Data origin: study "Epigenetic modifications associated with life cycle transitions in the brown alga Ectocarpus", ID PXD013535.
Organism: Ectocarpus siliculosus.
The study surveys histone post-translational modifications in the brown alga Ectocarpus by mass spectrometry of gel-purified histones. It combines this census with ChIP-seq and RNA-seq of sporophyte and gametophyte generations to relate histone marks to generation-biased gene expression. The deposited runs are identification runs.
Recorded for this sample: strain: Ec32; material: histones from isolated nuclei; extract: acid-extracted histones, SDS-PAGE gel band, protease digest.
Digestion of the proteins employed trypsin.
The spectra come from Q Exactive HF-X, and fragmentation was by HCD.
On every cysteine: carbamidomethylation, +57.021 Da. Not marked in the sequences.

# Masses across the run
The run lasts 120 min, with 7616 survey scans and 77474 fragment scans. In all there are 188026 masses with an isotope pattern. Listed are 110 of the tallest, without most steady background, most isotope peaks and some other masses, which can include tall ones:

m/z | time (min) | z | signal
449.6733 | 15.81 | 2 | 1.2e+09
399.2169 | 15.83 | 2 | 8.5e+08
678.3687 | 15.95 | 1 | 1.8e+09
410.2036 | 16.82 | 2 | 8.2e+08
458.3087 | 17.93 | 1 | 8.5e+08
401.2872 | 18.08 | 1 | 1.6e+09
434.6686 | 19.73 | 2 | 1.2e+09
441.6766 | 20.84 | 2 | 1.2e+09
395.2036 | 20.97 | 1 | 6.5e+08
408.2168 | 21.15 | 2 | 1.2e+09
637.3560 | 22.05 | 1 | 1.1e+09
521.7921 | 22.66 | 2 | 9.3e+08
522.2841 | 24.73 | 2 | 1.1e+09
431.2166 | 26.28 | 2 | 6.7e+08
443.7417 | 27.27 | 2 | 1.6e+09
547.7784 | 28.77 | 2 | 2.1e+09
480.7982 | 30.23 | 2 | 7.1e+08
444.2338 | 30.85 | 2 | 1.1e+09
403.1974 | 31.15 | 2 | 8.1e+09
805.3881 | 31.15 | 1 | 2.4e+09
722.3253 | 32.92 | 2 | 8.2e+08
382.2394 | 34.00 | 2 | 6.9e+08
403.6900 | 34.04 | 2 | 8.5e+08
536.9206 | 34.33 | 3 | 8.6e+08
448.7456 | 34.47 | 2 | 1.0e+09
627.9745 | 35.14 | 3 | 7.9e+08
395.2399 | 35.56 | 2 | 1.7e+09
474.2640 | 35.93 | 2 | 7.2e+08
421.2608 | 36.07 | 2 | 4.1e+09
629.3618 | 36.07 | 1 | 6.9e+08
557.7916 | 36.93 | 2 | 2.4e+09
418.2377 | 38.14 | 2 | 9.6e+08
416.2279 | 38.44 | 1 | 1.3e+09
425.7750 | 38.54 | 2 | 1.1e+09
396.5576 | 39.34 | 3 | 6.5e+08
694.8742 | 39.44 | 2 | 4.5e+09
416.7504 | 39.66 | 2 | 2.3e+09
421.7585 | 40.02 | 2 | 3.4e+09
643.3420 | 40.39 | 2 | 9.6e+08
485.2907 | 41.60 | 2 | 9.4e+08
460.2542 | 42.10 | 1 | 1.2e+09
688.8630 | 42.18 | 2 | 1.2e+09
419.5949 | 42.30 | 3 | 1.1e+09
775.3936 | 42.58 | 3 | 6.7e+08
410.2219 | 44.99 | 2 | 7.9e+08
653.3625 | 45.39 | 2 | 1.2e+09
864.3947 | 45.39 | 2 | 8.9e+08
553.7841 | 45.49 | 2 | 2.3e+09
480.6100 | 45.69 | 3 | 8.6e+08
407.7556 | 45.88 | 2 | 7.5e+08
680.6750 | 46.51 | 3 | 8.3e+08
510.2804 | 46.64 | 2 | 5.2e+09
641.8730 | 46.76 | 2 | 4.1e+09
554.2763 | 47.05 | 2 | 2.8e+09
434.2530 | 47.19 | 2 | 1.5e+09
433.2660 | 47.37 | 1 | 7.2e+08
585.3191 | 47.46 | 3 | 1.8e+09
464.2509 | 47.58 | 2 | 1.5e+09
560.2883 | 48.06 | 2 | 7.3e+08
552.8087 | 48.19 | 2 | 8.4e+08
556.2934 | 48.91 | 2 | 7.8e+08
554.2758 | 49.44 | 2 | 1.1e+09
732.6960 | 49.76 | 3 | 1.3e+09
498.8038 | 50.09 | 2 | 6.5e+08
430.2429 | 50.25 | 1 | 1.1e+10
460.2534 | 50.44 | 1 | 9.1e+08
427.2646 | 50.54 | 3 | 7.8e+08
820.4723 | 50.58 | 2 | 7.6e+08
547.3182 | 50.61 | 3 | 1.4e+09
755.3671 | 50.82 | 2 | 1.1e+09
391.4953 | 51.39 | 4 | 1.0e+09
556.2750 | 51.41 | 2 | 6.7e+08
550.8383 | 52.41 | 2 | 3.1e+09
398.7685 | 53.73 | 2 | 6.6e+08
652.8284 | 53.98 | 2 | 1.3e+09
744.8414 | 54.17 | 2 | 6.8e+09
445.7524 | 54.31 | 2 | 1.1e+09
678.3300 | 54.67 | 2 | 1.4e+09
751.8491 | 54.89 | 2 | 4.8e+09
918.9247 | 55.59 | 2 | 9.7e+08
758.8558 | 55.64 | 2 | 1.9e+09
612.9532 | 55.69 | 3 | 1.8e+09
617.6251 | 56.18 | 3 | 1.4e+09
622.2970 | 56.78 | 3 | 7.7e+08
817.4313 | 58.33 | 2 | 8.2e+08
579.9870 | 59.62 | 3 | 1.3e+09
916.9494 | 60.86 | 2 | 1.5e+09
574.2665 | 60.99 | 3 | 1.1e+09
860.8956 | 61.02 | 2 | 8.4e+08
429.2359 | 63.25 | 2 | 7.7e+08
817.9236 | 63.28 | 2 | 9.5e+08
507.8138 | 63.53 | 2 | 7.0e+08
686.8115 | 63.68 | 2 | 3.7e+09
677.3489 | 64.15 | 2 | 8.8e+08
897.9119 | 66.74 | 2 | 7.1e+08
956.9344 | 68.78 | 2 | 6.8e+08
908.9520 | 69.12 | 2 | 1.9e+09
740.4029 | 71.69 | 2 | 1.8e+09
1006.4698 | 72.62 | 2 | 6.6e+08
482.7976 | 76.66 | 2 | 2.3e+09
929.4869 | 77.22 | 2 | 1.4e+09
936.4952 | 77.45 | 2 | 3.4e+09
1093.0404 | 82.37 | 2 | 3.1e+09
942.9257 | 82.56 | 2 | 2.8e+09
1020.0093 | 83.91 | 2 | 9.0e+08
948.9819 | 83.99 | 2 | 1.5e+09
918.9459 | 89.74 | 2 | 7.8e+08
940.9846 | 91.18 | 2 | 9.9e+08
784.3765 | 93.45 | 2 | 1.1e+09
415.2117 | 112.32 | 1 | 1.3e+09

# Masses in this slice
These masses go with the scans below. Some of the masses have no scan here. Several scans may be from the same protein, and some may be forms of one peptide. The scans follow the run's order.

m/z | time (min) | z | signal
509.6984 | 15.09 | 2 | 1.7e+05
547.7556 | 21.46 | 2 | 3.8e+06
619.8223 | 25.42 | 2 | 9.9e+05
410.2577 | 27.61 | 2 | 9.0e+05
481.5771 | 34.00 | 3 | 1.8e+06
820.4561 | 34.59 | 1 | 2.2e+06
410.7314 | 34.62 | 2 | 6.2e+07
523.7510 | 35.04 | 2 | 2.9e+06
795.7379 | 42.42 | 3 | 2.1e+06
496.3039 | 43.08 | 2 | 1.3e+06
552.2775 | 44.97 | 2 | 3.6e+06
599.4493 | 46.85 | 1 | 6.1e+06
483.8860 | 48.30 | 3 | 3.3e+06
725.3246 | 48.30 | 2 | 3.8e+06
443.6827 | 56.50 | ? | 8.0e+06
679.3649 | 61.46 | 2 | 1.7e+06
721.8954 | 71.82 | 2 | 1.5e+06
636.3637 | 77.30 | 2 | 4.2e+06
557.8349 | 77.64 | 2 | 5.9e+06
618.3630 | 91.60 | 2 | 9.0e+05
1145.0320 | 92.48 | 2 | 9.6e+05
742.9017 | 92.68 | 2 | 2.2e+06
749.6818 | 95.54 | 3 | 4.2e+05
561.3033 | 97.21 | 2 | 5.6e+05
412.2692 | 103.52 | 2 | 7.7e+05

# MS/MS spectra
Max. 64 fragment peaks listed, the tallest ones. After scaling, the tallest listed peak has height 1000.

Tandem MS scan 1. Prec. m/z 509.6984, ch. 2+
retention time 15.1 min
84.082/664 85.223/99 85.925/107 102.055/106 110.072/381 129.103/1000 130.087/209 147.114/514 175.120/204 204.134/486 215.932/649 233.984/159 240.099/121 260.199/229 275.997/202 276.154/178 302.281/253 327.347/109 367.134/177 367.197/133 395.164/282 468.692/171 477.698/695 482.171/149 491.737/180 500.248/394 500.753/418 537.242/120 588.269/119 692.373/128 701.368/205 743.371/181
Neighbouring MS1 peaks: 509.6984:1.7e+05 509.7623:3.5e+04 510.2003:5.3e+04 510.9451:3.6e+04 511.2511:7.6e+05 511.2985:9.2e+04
Peptide: GGDHDGM(ox)EGK - almost certain
Peak annotations: 84.08: Imm-K-NH3, 102.06: Imm-E, 110.07: Imm-H, 129.10: y1-H2O, 130.09: y1-NH3, 147.11: y1, 204.13: y2, 367.13: b4, 395.16: y7^2, 477.70: p-CH4SO^2, 482.17: b5, 537.24: y5

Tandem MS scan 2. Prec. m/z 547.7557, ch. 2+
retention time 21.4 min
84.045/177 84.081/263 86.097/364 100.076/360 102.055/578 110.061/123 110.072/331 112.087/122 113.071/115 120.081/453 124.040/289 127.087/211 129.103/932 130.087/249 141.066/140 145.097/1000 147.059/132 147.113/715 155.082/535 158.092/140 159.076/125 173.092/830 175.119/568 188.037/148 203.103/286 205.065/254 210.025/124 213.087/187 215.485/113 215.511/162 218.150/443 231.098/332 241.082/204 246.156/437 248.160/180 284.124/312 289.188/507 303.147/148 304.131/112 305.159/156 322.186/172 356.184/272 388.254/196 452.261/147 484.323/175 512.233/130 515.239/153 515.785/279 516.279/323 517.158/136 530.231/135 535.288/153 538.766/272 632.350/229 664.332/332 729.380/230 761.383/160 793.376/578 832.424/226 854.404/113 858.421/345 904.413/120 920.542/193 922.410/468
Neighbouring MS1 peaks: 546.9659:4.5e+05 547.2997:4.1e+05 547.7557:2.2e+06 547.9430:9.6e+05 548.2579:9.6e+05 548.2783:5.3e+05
Peptide: ATEEEM(ox)VAAK - almost certain
Peak annotations: 84.05: Imm-E-H2O, 84.08: Imm-K-NH3, 102.06: Imm-E, 129.10: y1-H2O, 130.09: y1-NH3, 145.10: a2, 147.11: y1, 155.08: b2-H2O, 173.09: b2, 218.15: y2, 284.12: b3-H2O, 289.19: y3, 388.25: y4, 512.23: y9^2, 535.29: y5, 664.33: y6, 729.38: y7-CH4SO, 793.38: y7, 858.42: y8-CH4SO, 904.41: y8-H2O, 922.41: y8

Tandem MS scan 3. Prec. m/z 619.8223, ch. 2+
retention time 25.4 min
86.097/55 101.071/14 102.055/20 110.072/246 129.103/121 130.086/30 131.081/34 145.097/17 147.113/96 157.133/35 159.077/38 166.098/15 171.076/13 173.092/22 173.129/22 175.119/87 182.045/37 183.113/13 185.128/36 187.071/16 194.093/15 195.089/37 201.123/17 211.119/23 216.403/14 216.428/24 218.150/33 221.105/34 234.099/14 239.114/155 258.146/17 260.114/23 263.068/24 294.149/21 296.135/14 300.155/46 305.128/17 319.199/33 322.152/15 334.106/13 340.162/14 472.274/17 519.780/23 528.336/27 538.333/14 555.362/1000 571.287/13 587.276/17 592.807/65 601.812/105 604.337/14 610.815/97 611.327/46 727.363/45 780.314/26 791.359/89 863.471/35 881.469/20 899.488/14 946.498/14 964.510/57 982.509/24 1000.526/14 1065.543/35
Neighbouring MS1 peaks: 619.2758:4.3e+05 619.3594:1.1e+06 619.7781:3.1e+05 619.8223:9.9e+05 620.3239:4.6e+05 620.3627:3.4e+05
Peptide: no reliable match

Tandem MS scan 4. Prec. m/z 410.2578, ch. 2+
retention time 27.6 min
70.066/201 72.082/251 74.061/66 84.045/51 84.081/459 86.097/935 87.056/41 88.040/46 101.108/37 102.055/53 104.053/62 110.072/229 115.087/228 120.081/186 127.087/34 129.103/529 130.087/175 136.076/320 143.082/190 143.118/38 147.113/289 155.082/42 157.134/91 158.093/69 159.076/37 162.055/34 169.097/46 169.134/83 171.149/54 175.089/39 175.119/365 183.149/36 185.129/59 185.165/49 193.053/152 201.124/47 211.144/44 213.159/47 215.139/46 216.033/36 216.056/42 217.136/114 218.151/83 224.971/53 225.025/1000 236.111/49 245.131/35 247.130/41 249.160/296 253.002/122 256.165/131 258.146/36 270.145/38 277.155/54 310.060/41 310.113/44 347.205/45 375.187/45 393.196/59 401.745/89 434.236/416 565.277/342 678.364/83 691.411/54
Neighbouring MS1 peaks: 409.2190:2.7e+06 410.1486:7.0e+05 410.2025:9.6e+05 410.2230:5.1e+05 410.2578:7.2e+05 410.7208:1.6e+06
Peptide: KGFVGLAK - highly likely
Peak annotations: 72.08: Imm-V, 84.08: Imm-K-NH3, 86.10: Imm-L/I, 101.11: a1, 120.08: Imm-F, 129.10: y1-H2O, 130.09: y1-NH3, 147.11: y1, 169.10: b2-NH3, 201.12: y2-NH3, 218.15: y2, 401.75: p-NH3^2, 691.41: y7

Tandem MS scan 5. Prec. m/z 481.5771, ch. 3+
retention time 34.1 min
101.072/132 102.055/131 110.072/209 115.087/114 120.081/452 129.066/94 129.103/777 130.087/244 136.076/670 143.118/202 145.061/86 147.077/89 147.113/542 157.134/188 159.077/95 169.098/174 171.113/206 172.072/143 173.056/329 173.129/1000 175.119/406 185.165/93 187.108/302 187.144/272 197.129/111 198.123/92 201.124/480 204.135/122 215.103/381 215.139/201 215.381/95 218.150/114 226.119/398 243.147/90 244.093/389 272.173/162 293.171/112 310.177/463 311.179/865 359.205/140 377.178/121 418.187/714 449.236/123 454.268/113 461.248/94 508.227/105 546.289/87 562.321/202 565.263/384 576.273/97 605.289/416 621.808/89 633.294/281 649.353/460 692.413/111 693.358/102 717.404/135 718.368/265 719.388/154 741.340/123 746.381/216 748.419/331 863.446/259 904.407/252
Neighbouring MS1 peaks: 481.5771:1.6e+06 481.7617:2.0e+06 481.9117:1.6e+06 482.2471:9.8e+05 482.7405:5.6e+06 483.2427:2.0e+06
Peptide: SILPQYYEHHR - almost certain
Peak annotations: 101.07: Imm-Q, 102.06: Imm-E, 110.07: Imm-H, 136.08: Imm-Y, 173.13: a2, 175.12: y1, 201.12: b2, 377.18: y8^3, 449.24: y3, 508.23: y7-NH3^2, 565.26: y8^2, 621.81: y9^2, 741.34: y5, 904.41: y6

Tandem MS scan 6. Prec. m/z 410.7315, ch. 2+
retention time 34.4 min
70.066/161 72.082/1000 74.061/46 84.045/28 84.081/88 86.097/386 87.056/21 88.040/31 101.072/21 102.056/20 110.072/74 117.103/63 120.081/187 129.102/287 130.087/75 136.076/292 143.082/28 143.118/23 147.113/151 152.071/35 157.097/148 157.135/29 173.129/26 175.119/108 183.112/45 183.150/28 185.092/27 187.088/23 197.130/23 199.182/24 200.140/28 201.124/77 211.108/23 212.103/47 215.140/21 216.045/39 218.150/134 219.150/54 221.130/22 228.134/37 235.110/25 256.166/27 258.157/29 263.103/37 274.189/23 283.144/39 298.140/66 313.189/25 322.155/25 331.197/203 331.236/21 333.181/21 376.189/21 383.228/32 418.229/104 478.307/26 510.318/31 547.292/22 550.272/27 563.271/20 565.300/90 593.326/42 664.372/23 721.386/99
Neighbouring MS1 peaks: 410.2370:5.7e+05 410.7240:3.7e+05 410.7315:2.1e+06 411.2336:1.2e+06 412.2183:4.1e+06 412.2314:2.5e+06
Peptide: VQDFIAK - highly likely
Peak annotations: 72.08: Imm-V, 84.05: Imm-Q-NH3, 84.08: Imm-K-NH3, 86.10: Imm-L/I, 88.04: Imm-D, 101.07: Imm-Q, 120.08: Imm-F, 129.10: y1-H2O, 130.09: y1-NH3, 147.11: y1, 200.14: a2, 201.12: y2-NH3, 211.11: b2-NH3, 218.15: y2, 228.13: b2, 235.11: internal-DF-CO, 263.10: internal-DF, 331.24: y3, 376.19: internal-DFI, 478.31: y4, 593.33: y5, 721.39: y6

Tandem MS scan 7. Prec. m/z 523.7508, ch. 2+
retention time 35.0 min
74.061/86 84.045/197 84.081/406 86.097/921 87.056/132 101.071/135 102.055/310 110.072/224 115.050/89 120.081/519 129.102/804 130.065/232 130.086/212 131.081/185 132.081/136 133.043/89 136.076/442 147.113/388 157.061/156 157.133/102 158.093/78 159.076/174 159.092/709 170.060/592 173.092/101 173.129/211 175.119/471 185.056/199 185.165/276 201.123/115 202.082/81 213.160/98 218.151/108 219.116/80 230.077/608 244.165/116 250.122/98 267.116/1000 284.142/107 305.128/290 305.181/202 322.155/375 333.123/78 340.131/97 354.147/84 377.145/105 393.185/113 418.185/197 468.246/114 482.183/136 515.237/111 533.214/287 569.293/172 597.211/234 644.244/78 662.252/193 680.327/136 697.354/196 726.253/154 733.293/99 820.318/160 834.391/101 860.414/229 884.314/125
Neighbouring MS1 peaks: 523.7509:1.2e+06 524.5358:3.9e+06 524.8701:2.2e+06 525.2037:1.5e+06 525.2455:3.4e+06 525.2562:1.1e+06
Peptide: WYQTYSAK - almost certain
Peak annotations: 74.06: Imm-T, 84.05: Imm-Q-NH3, 84.08: Imm-K-NH3, 101.07: Imm-Q, 129.10: y1-H2O, 130.09: y1-NH3, 136.08: Imm-Y, 147.11: y1, 159.09: Imm-W, 201.12: y2-NH3, 218.15: y2, 305.18: y3, 322.16: a2, 468.25: y4, 515.24: p-NH3^2, 569.29: y5, 680.33: y6-NH3, 697.35: y6, 860.41: y7

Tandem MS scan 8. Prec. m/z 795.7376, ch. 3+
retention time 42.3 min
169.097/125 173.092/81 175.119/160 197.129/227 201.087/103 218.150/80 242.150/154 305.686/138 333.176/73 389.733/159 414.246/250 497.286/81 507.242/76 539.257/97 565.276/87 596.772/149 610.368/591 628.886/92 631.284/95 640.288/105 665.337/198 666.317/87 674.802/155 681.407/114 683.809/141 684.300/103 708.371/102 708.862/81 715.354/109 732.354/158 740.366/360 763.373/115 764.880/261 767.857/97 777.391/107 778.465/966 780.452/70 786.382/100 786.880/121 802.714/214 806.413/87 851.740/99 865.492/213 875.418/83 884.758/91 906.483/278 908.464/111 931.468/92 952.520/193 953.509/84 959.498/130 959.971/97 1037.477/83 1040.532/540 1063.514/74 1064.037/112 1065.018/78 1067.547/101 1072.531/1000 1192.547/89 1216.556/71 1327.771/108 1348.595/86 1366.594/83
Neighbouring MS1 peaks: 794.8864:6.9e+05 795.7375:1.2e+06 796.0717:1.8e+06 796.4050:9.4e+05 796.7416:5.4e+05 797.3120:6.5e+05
Peptide: AAVPEGRPQPPAM(ox)DSSPAPVPAAR - highly likely
Peak annotations: 169.10: internal-PA, 175.12: y1, 197.13: internal-VP, 242.15: b3, 305.69: y6^2, 389.73: y8^2, 414.25: y4, 610.37: y6, 665.34: internal-PEGRPQ, 681.41: y7, 708.37: y15-CH4SO^2, 715.35: y21^3, 740.37: y15^2, 778.47: y8, 865.49: y9, 906.48: b9, 952.52: y10, 959.50: y19^2, 1040.53: y21-CH4SO^2, 1063.51: y21-H2O^2, 1067.55: y11, 1072.53: y21^2

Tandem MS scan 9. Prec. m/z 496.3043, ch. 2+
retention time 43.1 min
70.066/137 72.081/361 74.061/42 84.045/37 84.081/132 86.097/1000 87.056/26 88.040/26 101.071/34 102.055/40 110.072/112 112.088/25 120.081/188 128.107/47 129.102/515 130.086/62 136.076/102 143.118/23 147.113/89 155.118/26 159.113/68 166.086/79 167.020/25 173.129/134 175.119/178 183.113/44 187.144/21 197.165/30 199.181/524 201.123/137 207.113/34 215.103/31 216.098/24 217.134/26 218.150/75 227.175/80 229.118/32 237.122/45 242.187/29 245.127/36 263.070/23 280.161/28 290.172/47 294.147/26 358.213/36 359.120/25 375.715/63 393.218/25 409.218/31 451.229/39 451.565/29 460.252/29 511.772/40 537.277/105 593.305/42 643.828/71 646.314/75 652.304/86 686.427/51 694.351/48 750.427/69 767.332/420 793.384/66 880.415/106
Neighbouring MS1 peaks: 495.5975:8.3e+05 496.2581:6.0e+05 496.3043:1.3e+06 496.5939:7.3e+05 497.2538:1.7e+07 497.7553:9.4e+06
Peptide: KIPFIVM(ox)K - almost certain
Peak annotations: 70.07: Imm-P, 72.08: Imm-V, 84.08: Imm-K-NH3, 86.10: Imm-L/I, 120.08: Imm-F, 129.10: y1-H2O, 130.09: y1-NH3, 147.11: y1, 242.19: b2, 294.15: y2, 358.21: internal-IPF, 375.72: y6^2, 393.22: y3, 686.43: y6-CH4SO, 750.43: y6

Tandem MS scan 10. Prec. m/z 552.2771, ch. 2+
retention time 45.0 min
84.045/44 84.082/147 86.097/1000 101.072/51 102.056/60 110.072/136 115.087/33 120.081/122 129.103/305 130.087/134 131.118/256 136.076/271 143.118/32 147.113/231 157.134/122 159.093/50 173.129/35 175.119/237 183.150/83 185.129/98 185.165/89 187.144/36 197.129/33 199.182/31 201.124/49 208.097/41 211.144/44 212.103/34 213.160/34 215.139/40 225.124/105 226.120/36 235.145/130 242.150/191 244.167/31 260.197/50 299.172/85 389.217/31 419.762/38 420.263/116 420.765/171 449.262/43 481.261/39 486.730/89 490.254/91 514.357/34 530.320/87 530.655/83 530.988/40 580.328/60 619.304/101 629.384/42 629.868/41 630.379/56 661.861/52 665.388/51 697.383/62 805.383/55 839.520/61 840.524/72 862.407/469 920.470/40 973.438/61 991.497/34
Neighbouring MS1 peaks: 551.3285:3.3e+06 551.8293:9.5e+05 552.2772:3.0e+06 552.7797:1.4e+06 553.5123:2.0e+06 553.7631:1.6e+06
Peptide: LQGWETVDR - almost certain
Peak annotations: 84.05: Imm-E-H2O, 86.10: Imm-L/I, 101.07: Imm-Q, 102.06: Imm-E, 159.09: Imm-W, 175.12: y1, 225.12: b2-NH3, 242.15: b2, 299.17: b3, 389.22: y3, 486.73: y8-H2O^2, 619.30: y5, 805.38: y6, 862.41: y7, 973.44: y8-NH3

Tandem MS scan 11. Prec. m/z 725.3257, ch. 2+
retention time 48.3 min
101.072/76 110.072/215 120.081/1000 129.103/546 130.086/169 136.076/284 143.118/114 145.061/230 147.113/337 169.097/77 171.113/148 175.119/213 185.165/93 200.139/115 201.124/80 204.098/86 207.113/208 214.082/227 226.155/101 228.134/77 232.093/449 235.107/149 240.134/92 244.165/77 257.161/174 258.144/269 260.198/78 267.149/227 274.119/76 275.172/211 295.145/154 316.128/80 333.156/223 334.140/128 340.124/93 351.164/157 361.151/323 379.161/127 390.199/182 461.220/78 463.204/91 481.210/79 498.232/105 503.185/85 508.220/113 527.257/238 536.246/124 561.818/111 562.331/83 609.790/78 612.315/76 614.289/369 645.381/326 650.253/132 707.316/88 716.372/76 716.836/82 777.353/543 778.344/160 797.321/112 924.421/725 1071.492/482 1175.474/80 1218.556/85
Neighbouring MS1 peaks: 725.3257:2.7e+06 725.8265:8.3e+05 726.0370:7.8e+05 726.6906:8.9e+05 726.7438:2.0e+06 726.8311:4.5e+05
Peptide: SGSFFFYSHDQK - almost certain
Peak annotations: 101.07: Imm-Q, 110.07: Imm-H, 120.08: Imm-F, 129.10: y1-H2O, 130.09: y1-NH3, 136.08: Imm-Y, 145.06: b2, 147.11: y1, 204.10: a3, 207.11: internal-SF-CO, 214.08: b3-H2O, 232.09: b3, 235.11: internal-SF, 257.16: y2-H2O, 258.14: y2-NH3, 267.15: internal-FF-CO, 275.17: y2, 295.15: internal-FF, 340.12: internal-SHD, 351.16: a4, 361.15: b4-H2O, 379.16: b4, 390.20: y3, 503.19: internal-YSHD, 508.22: b5-H2O, 527.26: y4, 536.25: y8^2, 614.29: y5, 777.35: y6, 924.42: y7, 1071.49: y8, 1175.47: b10, 1218.56: y9

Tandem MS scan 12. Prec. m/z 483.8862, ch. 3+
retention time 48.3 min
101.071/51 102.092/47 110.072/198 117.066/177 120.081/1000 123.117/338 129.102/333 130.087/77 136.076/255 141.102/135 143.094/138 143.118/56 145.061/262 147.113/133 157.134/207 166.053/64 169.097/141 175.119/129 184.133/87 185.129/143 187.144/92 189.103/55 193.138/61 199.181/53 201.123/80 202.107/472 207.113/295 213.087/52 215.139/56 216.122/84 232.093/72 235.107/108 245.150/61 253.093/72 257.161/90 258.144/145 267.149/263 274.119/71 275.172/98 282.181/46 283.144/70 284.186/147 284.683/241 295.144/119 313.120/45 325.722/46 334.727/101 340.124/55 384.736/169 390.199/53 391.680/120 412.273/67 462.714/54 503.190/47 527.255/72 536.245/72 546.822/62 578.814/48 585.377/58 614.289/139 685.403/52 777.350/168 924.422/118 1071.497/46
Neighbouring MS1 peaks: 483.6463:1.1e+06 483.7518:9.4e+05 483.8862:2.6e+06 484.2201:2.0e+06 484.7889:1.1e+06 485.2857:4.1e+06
Same neutral mass as scan 11, at another charge and at about the same time. Recurring here: scan 11's y2, y3, y4, y5, y6, y7, y8 and y8^2.
Peptide: SGSFFFYSHDQK - almost certain
Peak annotations: 101.07: Imm-Q, 110.07: Imm-H, 117.07: a2, 120.08: Imm-F, 129.10: y1-H2O, 130.09: y1-NH3, 136.08: Imm-Y, 145.06: b2, 147.11: y1, 232.09: b3, 257.16: y2-H2O, 258.14: y2-NH3, 275.17: y2, 340.12: internal-SHD, 390.20: y3, 462.71: y7^2, 503.19: internal-YSHD, 527.26: y4, 536.25: y8^2, 614.29: y5, 777.35: y6, 924.42: y7, 1071.50: y8

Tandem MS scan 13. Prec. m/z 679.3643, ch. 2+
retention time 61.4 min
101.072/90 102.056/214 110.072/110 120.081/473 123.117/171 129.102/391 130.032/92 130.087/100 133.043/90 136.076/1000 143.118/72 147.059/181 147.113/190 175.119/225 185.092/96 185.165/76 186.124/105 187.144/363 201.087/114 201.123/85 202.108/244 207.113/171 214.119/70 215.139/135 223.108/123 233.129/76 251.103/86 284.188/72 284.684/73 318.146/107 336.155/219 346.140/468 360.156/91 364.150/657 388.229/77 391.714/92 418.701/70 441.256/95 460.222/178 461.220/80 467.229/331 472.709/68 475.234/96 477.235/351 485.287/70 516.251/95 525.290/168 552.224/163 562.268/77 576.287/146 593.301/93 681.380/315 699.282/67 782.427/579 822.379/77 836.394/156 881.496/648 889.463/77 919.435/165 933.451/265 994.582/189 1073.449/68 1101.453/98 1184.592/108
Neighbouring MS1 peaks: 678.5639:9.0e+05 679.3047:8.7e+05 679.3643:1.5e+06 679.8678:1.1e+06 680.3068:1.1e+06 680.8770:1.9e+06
Peptide: (ac)-ASYIVTGVHAAAR - almost certain
Peak annotations: 110.07: Imm-H, 136.08: Imm-Y, 175.12: y1, 201.09: b2, 201.12: internal-VT, 214.12: internal-AAA, 223.11: internal-SY-CO, 251.10: internal-SY, 336.16: a3, 346.14: b3-H2O, 364.15: b3, 388.23: y4, 391.71: y8^2, 441.26: y9^2, 477.24: b4, 525.29: y5, 681.38: y7, 782.43: y8, 881.50: y9, 994.58: y10

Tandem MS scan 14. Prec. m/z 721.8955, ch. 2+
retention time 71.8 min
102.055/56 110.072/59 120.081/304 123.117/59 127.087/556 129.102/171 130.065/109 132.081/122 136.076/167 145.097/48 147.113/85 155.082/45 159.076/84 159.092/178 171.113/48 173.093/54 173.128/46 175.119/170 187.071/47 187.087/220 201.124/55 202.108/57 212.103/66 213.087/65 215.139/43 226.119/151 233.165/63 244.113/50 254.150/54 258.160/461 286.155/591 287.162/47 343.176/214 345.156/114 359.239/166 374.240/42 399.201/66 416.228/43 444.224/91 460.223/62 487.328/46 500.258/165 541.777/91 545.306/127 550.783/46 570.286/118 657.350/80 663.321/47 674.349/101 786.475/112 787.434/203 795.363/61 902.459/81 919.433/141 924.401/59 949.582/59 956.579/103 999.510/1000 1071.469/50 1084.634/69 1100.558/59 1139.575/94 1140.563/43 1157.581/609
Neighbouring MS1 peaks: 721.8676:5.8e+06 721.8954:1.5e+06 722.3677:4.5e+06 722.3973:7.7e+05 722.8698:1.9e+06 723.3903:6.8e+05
Peptide: ATGEGAGLGEILNLK - highly likely
Peak annotations: 102.06: Imm-E, 129.10: y1-H2O, 145.10: a2, 147.11: y1, 155.08: b2-H2O, 173.09: b2, 212.10: b3-H2O, 374.24: y3, 487.33: y4, 786.48: y7, 956.58: y9, 1084.63: y11
Likely also present: VWGTPDLEADLAR [z=2] - 175.12: y1, 286.16: b2, 343.18: b3, 359.24: y3, 444.22: b4, 545.31: y5, 674.35: y6, 787.43: y7, 902.46: y8, 999.51: y9, 1100.56: y10, 1157.58: y11

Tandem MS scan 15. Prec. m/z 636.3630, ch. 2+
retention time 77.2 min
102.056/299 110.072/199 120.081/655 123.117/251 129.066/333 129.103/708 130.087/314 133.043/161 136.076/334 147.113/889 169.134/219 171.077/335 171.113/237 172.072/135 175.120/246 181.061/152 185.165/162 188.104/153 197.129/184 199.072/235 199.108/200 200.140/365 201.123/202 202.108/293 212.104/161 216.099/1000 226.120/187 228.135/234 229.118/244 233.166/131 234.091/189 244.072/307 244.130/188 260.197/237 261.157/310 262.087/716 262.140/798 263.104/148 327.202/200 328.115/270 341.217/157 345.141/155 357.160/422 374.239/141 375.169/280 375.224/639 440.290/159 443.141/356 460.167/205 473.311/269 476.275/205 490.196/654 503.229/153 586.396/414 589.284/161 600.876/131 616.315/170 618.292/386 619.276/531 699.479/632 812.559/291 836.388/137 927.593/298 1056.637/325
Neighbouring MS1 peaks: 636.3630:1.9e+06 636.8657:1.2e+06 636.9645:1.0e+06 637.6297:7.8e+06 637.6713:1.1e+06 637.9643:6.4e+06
Peptide: TNEDILLNVLK - almost certain
Peak annotations: 102.06: Imm-E, 129.10: y1-H2O, 130.09: y1-NH3, 147.11: y1, 188.10: a2, 199.07: b2-NH3, 216.10: b2, 260.20: y2, 327.20: internal-LNV, 328.12: b3-NH3, 341.22: internal-LLN, 345.14: b3, 440.29: internal-LLNV, 443.14: b4-NH3, 460.17: b4, 473.31: y4, 586.40: y5, 699.48: y6, 812.56: y7, 927.59: y8, 1056.64: y9

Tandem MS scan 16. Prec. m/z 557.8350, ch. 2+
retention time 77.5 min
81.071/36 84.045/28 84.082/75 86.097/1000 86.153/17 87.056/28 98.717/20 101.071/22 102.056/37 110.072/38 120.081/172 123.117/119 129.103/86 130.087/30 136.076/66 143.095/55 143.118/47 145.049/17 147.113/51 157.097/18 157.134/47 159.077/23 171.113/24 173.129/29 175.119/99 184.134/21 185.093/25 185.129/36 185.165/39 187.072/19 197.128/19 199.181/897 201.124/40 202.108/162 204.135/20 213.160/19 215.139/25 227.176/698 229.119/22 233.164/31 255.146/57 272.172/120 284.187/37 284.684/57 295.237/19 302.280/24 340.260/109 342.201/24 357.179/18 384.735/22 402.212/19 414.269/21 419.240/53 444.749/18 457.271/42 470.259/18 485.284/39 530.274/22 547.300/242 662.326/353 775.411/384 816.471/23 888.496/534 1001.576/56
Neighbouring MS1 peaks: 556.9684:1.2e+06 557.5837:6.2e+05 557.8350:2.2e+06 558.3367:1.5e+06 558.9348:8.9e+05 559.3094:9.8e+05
Peptide: LLLLDQFPR - almost certain
Peak annotations: 84.05: Imm-Q-NH3, 86.10: Imm-L/I, 101.07: Imm-Q, 120.08: Imm-F, 175.12: y1, 199.18: a2, 201.12: internal-LD-CO, 227.18: b2, 229.12: internal-LD, 255.15: y2-NH3, 272.17: y2, 340.26: b3, 342.20: internal-LLD, 357.18: internal-LDQ, 402.21: y3-NH3, 419.24: y3, 444.75: y7^2, 470.26: internal-LLDQ, 530.27: y4-NH3, 547.30: y4, 662.33: y5, 775.41: y6, 888.50: y7, 1001.58: y8

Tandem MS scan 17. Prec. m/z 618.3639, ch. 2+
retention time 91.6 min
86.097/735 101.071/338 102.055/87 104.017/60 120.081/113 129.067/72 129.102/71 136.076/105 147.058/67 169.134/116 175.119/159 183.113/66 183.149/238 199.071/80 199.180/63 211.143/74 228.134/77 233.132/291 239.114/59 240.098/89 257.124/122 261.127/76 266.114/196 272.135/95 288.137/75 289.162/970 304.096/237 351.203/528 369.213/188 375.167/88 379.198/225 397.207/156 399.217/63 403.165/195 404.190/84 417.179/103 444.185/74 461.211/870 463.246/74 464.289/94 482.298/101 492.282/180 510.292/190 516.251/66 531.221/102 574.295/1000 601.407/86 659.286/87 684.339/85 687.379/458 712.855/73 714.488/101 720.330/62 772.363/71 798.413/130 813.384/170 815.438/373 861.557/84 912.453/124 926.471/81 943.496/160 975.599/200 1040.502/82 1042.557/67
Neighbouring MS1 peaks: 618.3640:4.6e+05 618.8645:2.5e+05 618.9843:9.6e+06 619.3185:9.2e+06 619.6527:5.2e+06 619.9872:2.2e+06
Peptide: M(ox)INFLLLISR - almost certain
Peak annotations: 86.10: Imm-L/I, 120.08: Imm-F, 175.12: y1, 233.13: a2, 261.13: b2, 375.17: b3, 601.41: y5, 714.49: y6, 861.56: y7, 975.60: y8

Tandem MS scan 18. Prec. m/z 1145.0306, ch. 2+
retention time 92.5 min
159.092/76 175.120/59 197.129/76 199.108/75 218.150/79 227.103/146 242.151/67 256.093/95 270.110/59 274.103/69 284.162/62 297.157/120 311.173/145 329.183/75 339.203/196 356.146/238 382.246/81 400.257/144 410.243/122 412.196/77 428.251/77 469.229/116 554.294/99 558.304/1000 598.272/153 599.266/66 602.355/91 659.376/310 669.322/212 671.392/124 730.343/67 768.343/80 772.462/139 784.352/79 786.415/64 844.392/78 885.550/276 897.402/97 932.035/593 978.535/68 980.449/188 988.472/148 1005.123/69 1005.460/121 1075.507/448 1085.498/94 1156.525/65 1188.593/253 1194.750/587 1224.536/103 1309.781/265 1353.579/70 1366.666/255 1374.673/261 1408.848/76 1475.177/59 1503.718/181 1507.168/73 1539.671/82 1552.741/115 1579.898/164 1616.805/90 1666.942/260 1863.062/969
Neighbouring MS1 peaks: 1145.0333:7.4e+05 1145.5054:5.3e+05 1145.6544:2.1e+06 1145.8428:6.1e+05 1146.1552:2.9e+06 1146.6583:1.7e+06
Peptide: ESTPEELEWLSSDDIPGWAK - almost certain
Peak annotations: 159.09: Imm-W, 218.15: y2, 356.15: internal-PEE, 412.20: internal-PGWA, 469.23: internal-PEEL, 558.30: y5, 598.27: internal-PEELE, 671.39: y6, 768.34: b7-H2O, 784.35: internal-PEELEW, 786.42: y7, 988.47: y9, 1075.51: y10, 1188.59: y11, 1374.67: y12, 1503.72: y13, 1616.81: y14
Likely also present: LGASVPVSGNVDPLVLLGPTSGIK [z=2] - 242.15: b3, 329.18: b4, 428.25: b5, 602.36: y6, 659.38: y7, 772.46: y8, 1194.75: y12, 1309.78: y13, 1408.85: y14, 1666.94: y17, 1863.06: y19

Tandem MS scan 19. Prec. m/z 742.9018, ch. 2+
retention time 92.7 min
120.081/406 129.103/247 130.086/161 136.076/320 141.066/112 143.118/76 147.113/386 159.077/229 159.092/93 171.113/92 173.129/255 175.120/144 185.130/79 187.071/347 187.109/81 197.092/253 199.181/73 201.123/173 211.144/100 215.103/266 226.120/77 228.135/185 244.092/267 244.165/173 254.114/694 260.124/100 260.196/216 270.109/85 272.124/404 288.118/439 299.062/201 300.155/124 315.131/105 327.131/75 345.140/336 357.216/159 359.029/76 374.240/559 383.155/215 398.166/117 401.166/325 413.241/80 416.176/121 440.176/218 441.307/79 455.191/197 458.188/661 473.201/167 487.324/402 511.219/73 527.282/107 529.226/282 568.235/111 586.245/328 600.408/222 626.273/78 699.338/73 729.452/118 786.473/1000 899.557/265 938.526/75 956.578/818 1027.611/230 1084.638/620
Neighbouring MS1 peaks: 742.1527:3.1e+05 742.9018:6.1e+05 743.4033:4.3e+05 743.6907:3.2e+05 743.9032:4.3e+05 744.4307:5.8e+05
Against scan 14, this peptide measures about 42.01 Da heavier. The peaks in common include scan 14's y1, y3, y4, y7, y9 and y11. Shifted by that mass: that scan's b2 to 215.10.
Peptide: (ac)-ATGEGAGLGEILNLK - almost certain
Peak annotations: 129.10: y1-H2O, 130.09: y1-NH3, 141.07: internal-TG-H2O, 143.12: internal-GL-CO, 147.11: y1, 159.08: internal-TG, 171.11: internal-GL, 187.07: internal-GE, 187.11: a2, 197.09: b2-H2O, 215.10: b2, 228.14: internal-LN, 244.09: internal-GEG, 254.11: b3-H2O, 260.20: y2, 270.11: internal-TGE-H2O, 272.12: b3, 288.12: internal-TGE, 300.16: internal-LGE, 315.13: internal-GEGA, 345.14: internal-TGEG, 357.22: y3-NH3, 374.24: y3, 383.16: b4-H2O, 401.17: b4, 413.24: internal-LGEI, 440.18: b5-H2O, 458.19: b5, 487.32: y4, 511.22: b6-H2O, 529.23: b6, 568.24: b7-H2O, 586.25: b7, 600.41: y5, 729.45: y6, 786.47: y7, 899.56: y8, 956.58: y9, 1027.61: y10, 1084.64: y11

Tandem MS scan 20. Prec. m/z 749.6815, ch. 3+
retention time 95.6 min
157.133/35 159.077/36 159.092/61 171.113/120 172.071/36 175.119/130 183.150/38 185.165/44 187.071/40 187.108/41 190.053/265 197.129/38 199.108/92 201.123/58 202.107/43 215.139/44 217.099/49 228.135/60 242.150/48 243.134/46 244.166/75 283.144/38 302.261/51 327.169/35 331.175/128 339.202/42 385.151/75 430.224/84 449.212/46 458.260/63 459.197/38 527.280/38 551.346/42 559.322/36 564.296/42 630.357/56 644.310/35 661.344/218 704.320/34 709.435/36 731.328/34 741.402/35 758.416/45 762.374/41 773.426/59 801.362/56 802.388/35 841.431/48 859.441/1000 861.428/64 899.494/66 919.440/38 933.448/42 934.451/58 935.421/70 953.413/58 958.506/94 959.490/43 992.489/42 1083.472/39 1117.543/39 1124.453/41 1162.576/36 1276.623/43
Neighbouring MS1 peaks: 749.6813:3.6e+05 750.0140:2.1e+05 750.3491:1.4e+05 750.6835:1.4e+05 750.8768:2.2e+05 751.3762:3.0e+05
Peptide: (ac)-M(ox)FGTGGGFGTGGGFVPTPGFGQR - highly likely
Peak annotations: 159.08: internal-GT, 171.11: internal-PT-CO, 172.07: internal-GGG, 175.12: y1, 190.05: b1, 197.13: internal-VP, 199.11: internal-PT, 331.18: y6^2, 430.22: y8^2, 564.30: y5, 644.31: y6-NH3, 661.34: y6, 841.43: y8-H2O, 859.44: y8, 958.51: y9, 1124.45: b13-H2O, 1276.62: y13

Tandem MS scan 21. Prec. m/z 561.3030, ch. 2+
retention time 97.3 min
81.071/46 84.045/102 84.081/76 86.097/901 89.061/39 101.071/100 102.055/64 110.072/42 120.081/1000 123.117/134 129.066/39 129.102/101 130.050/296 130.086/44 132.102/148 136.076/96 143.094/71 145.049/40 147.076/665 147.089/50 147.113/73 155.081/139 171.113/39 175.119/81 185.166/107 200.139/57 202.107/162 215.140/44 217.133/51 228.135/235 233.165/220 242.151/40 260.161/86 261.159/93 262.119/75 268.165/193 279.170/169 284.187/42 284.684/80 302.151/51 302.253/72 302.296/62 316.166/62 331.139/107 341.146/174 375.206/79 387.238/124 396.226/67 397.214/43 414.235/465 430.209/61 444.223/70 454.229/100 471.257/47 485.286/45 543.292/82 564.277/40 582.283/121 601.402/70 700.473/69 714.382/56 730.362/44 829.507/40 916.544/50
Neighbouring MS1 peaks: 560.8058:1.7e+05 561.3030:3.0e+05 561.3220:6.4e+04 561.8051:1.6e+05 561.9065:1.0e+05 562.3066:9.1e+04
Peptide: no reliable match

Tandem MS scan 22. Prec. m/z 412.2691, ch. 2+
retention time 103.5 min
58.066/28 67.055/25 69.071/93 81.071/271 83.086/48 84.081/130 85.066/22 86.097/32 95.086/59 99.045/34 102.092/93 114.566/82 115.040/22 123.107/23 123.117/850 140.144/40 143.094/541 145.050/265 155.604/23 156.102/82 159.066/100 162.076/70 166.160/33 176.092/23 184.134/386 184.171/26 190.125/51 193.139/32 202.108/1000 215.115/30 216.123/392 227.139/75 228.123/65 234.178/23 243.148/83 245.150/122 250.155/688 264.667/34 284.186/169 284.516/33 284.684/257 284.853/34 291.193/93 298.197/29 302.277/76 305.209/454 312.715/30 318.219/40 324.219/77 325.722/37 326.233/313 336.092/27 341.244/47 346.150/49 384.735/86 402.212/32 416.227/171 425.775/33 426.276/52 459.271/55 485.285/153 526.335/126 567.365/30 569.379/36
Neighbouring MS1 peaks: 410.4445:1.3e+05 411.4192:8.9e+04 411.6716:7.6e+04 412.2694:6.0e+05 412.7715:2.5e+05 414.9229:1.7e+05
Peptide: not identified

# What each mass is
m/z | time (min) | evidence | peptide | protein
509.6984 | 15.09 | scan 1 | GGDHDGM(ox)EGK | NADH dehydrogenase [ubiquinone] 1 beta subcomplex subunit 7 (D7FZ56)
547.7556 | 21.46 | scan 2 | ATEEEM(ox)VAAK | NADH dehydrogenase [ubiquinone] 1 beta subcomplex subunit 7 (D7FZ56)
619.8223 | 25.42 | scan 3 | unassigned | -
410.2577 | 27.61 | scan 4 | KGFVGLAK | Ankyrin 2,3/unc44 (D7G8Q9)
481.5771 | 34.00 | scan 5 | SILPQYYEHHR | Phosphatidylinositol-4-phosphate 5-kinase its3 (D7FGS6)
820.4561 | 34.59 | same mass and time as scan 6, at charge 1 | VQDFIAK | Ankyrin 2,3/unc44 (D7G8Q9)
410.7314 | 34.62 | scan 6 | VQDFIAK | Ankyrin 2,3/unc44 (D7G8Q9)
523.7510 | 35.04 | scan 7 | WYQTYSAK | APS1
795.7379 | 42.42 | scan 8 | AAVPEGRPQPPAM(ox)DSSPAPVPAAR | CCCH-type Zn finger-containing protein (D8LPP9)
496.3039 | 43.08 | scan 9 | KIPFIVM(ox)K | Phosphatidylinositol-4-phosphate 5-kinase its3 (D7FGS6)
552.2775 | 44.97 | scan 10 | LQGWETVDR | CCCH-type Zn finger-containing protein (D8LPP9)
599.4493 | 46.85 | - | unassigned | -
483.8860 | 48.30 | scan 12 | SGSFFFYSHDQK | Phosphatidylinositol-4-phosphate 5-kinase its3 (D7FGS6)
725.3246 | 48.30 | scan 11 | SGSFFFYSHDQK | Phosphatidylinositol-4-phosphate 5-kinase its3 (D7FGS6)
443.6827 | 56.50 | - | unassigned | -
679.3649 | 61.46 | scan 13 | (ac)-ASYIVTGVHAAAR | Ankyrin 2,3/unc44 (D7G8Q9)
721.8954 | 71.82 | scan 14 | ATGEGAGLGEILNLK | Transmembrane protein (D7FVL0)
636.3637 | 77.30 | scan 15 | TNEDILLNVLK | Ankyrin 2,3/unc44 (D7G8Q9)
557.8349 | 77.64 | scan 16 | LLLLDQFPR | Transmembrane protein (D7FVL0)
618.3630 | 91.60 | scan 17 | M(ox)INFLLLISR | APS1
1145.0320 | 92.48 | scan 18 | ESTPEELEWLSSDDIPGWAK | Transmembrane protein (D7FVL0)
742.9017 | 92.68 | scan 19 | (ac)-ATGEGAGLGEILNLK | Transmembrane protein (D7FVL0)
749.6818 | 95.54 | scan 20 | (ac)-M(ox)FGTGGGFGTGGGFVPTPGFGQR | CCCH-type Zn finger-containing protein (D8LPP9)
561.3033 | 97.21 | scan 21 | unassigned | -
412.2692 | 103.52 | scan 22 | unassigned | -

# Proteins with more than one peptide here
- Scans 1 and 2: 2 peptides of NADH dehydrogenase [ubiquinone] 1 beta subcomplex subunit 7 (Esi_0355_0019, D7FZ56). These scans cover residues 2-21 of its 79 residues.
- Scans 4, 6, 13 and 15: 4 peptides of Ankyrin 2,3/unc44 (Esi_0091_0067, D7G8Q9). These scans cover residues 2-14, 21-27, 114-121 and 516-526 of its 677 residues.
- Scans 5, 9, 11 and 12: 3 peptides of Phosphatidylinositol-4-phosphate 5-kinase its3 (Esi_0101_0065, D7FGS6). These scans cover residues 191-202, 218-228 and 250-257 of its 481 residues.
- Scans 7 and 17: 2 peptides of AP complex subunit sigma (APS1, D8LBL7). These scans cover residues 1-10 and 19-26 of its 160 residues.
- Scans 8, 10 and 20: 3 peptides of CCCH-type Zn finger-containing protein (Esi_0053_0034, D8LPP9). These scans cover residues 1-23, 157-165 and 209-232 of its 597 residues.
- Scans 14, 16, 18 and 19: 3 peptides of Transmembrane protein (Esi_0294_0033, D7FVL0). These scans cover residues 2-16, 91-99 and 208-227 of its 238 residues.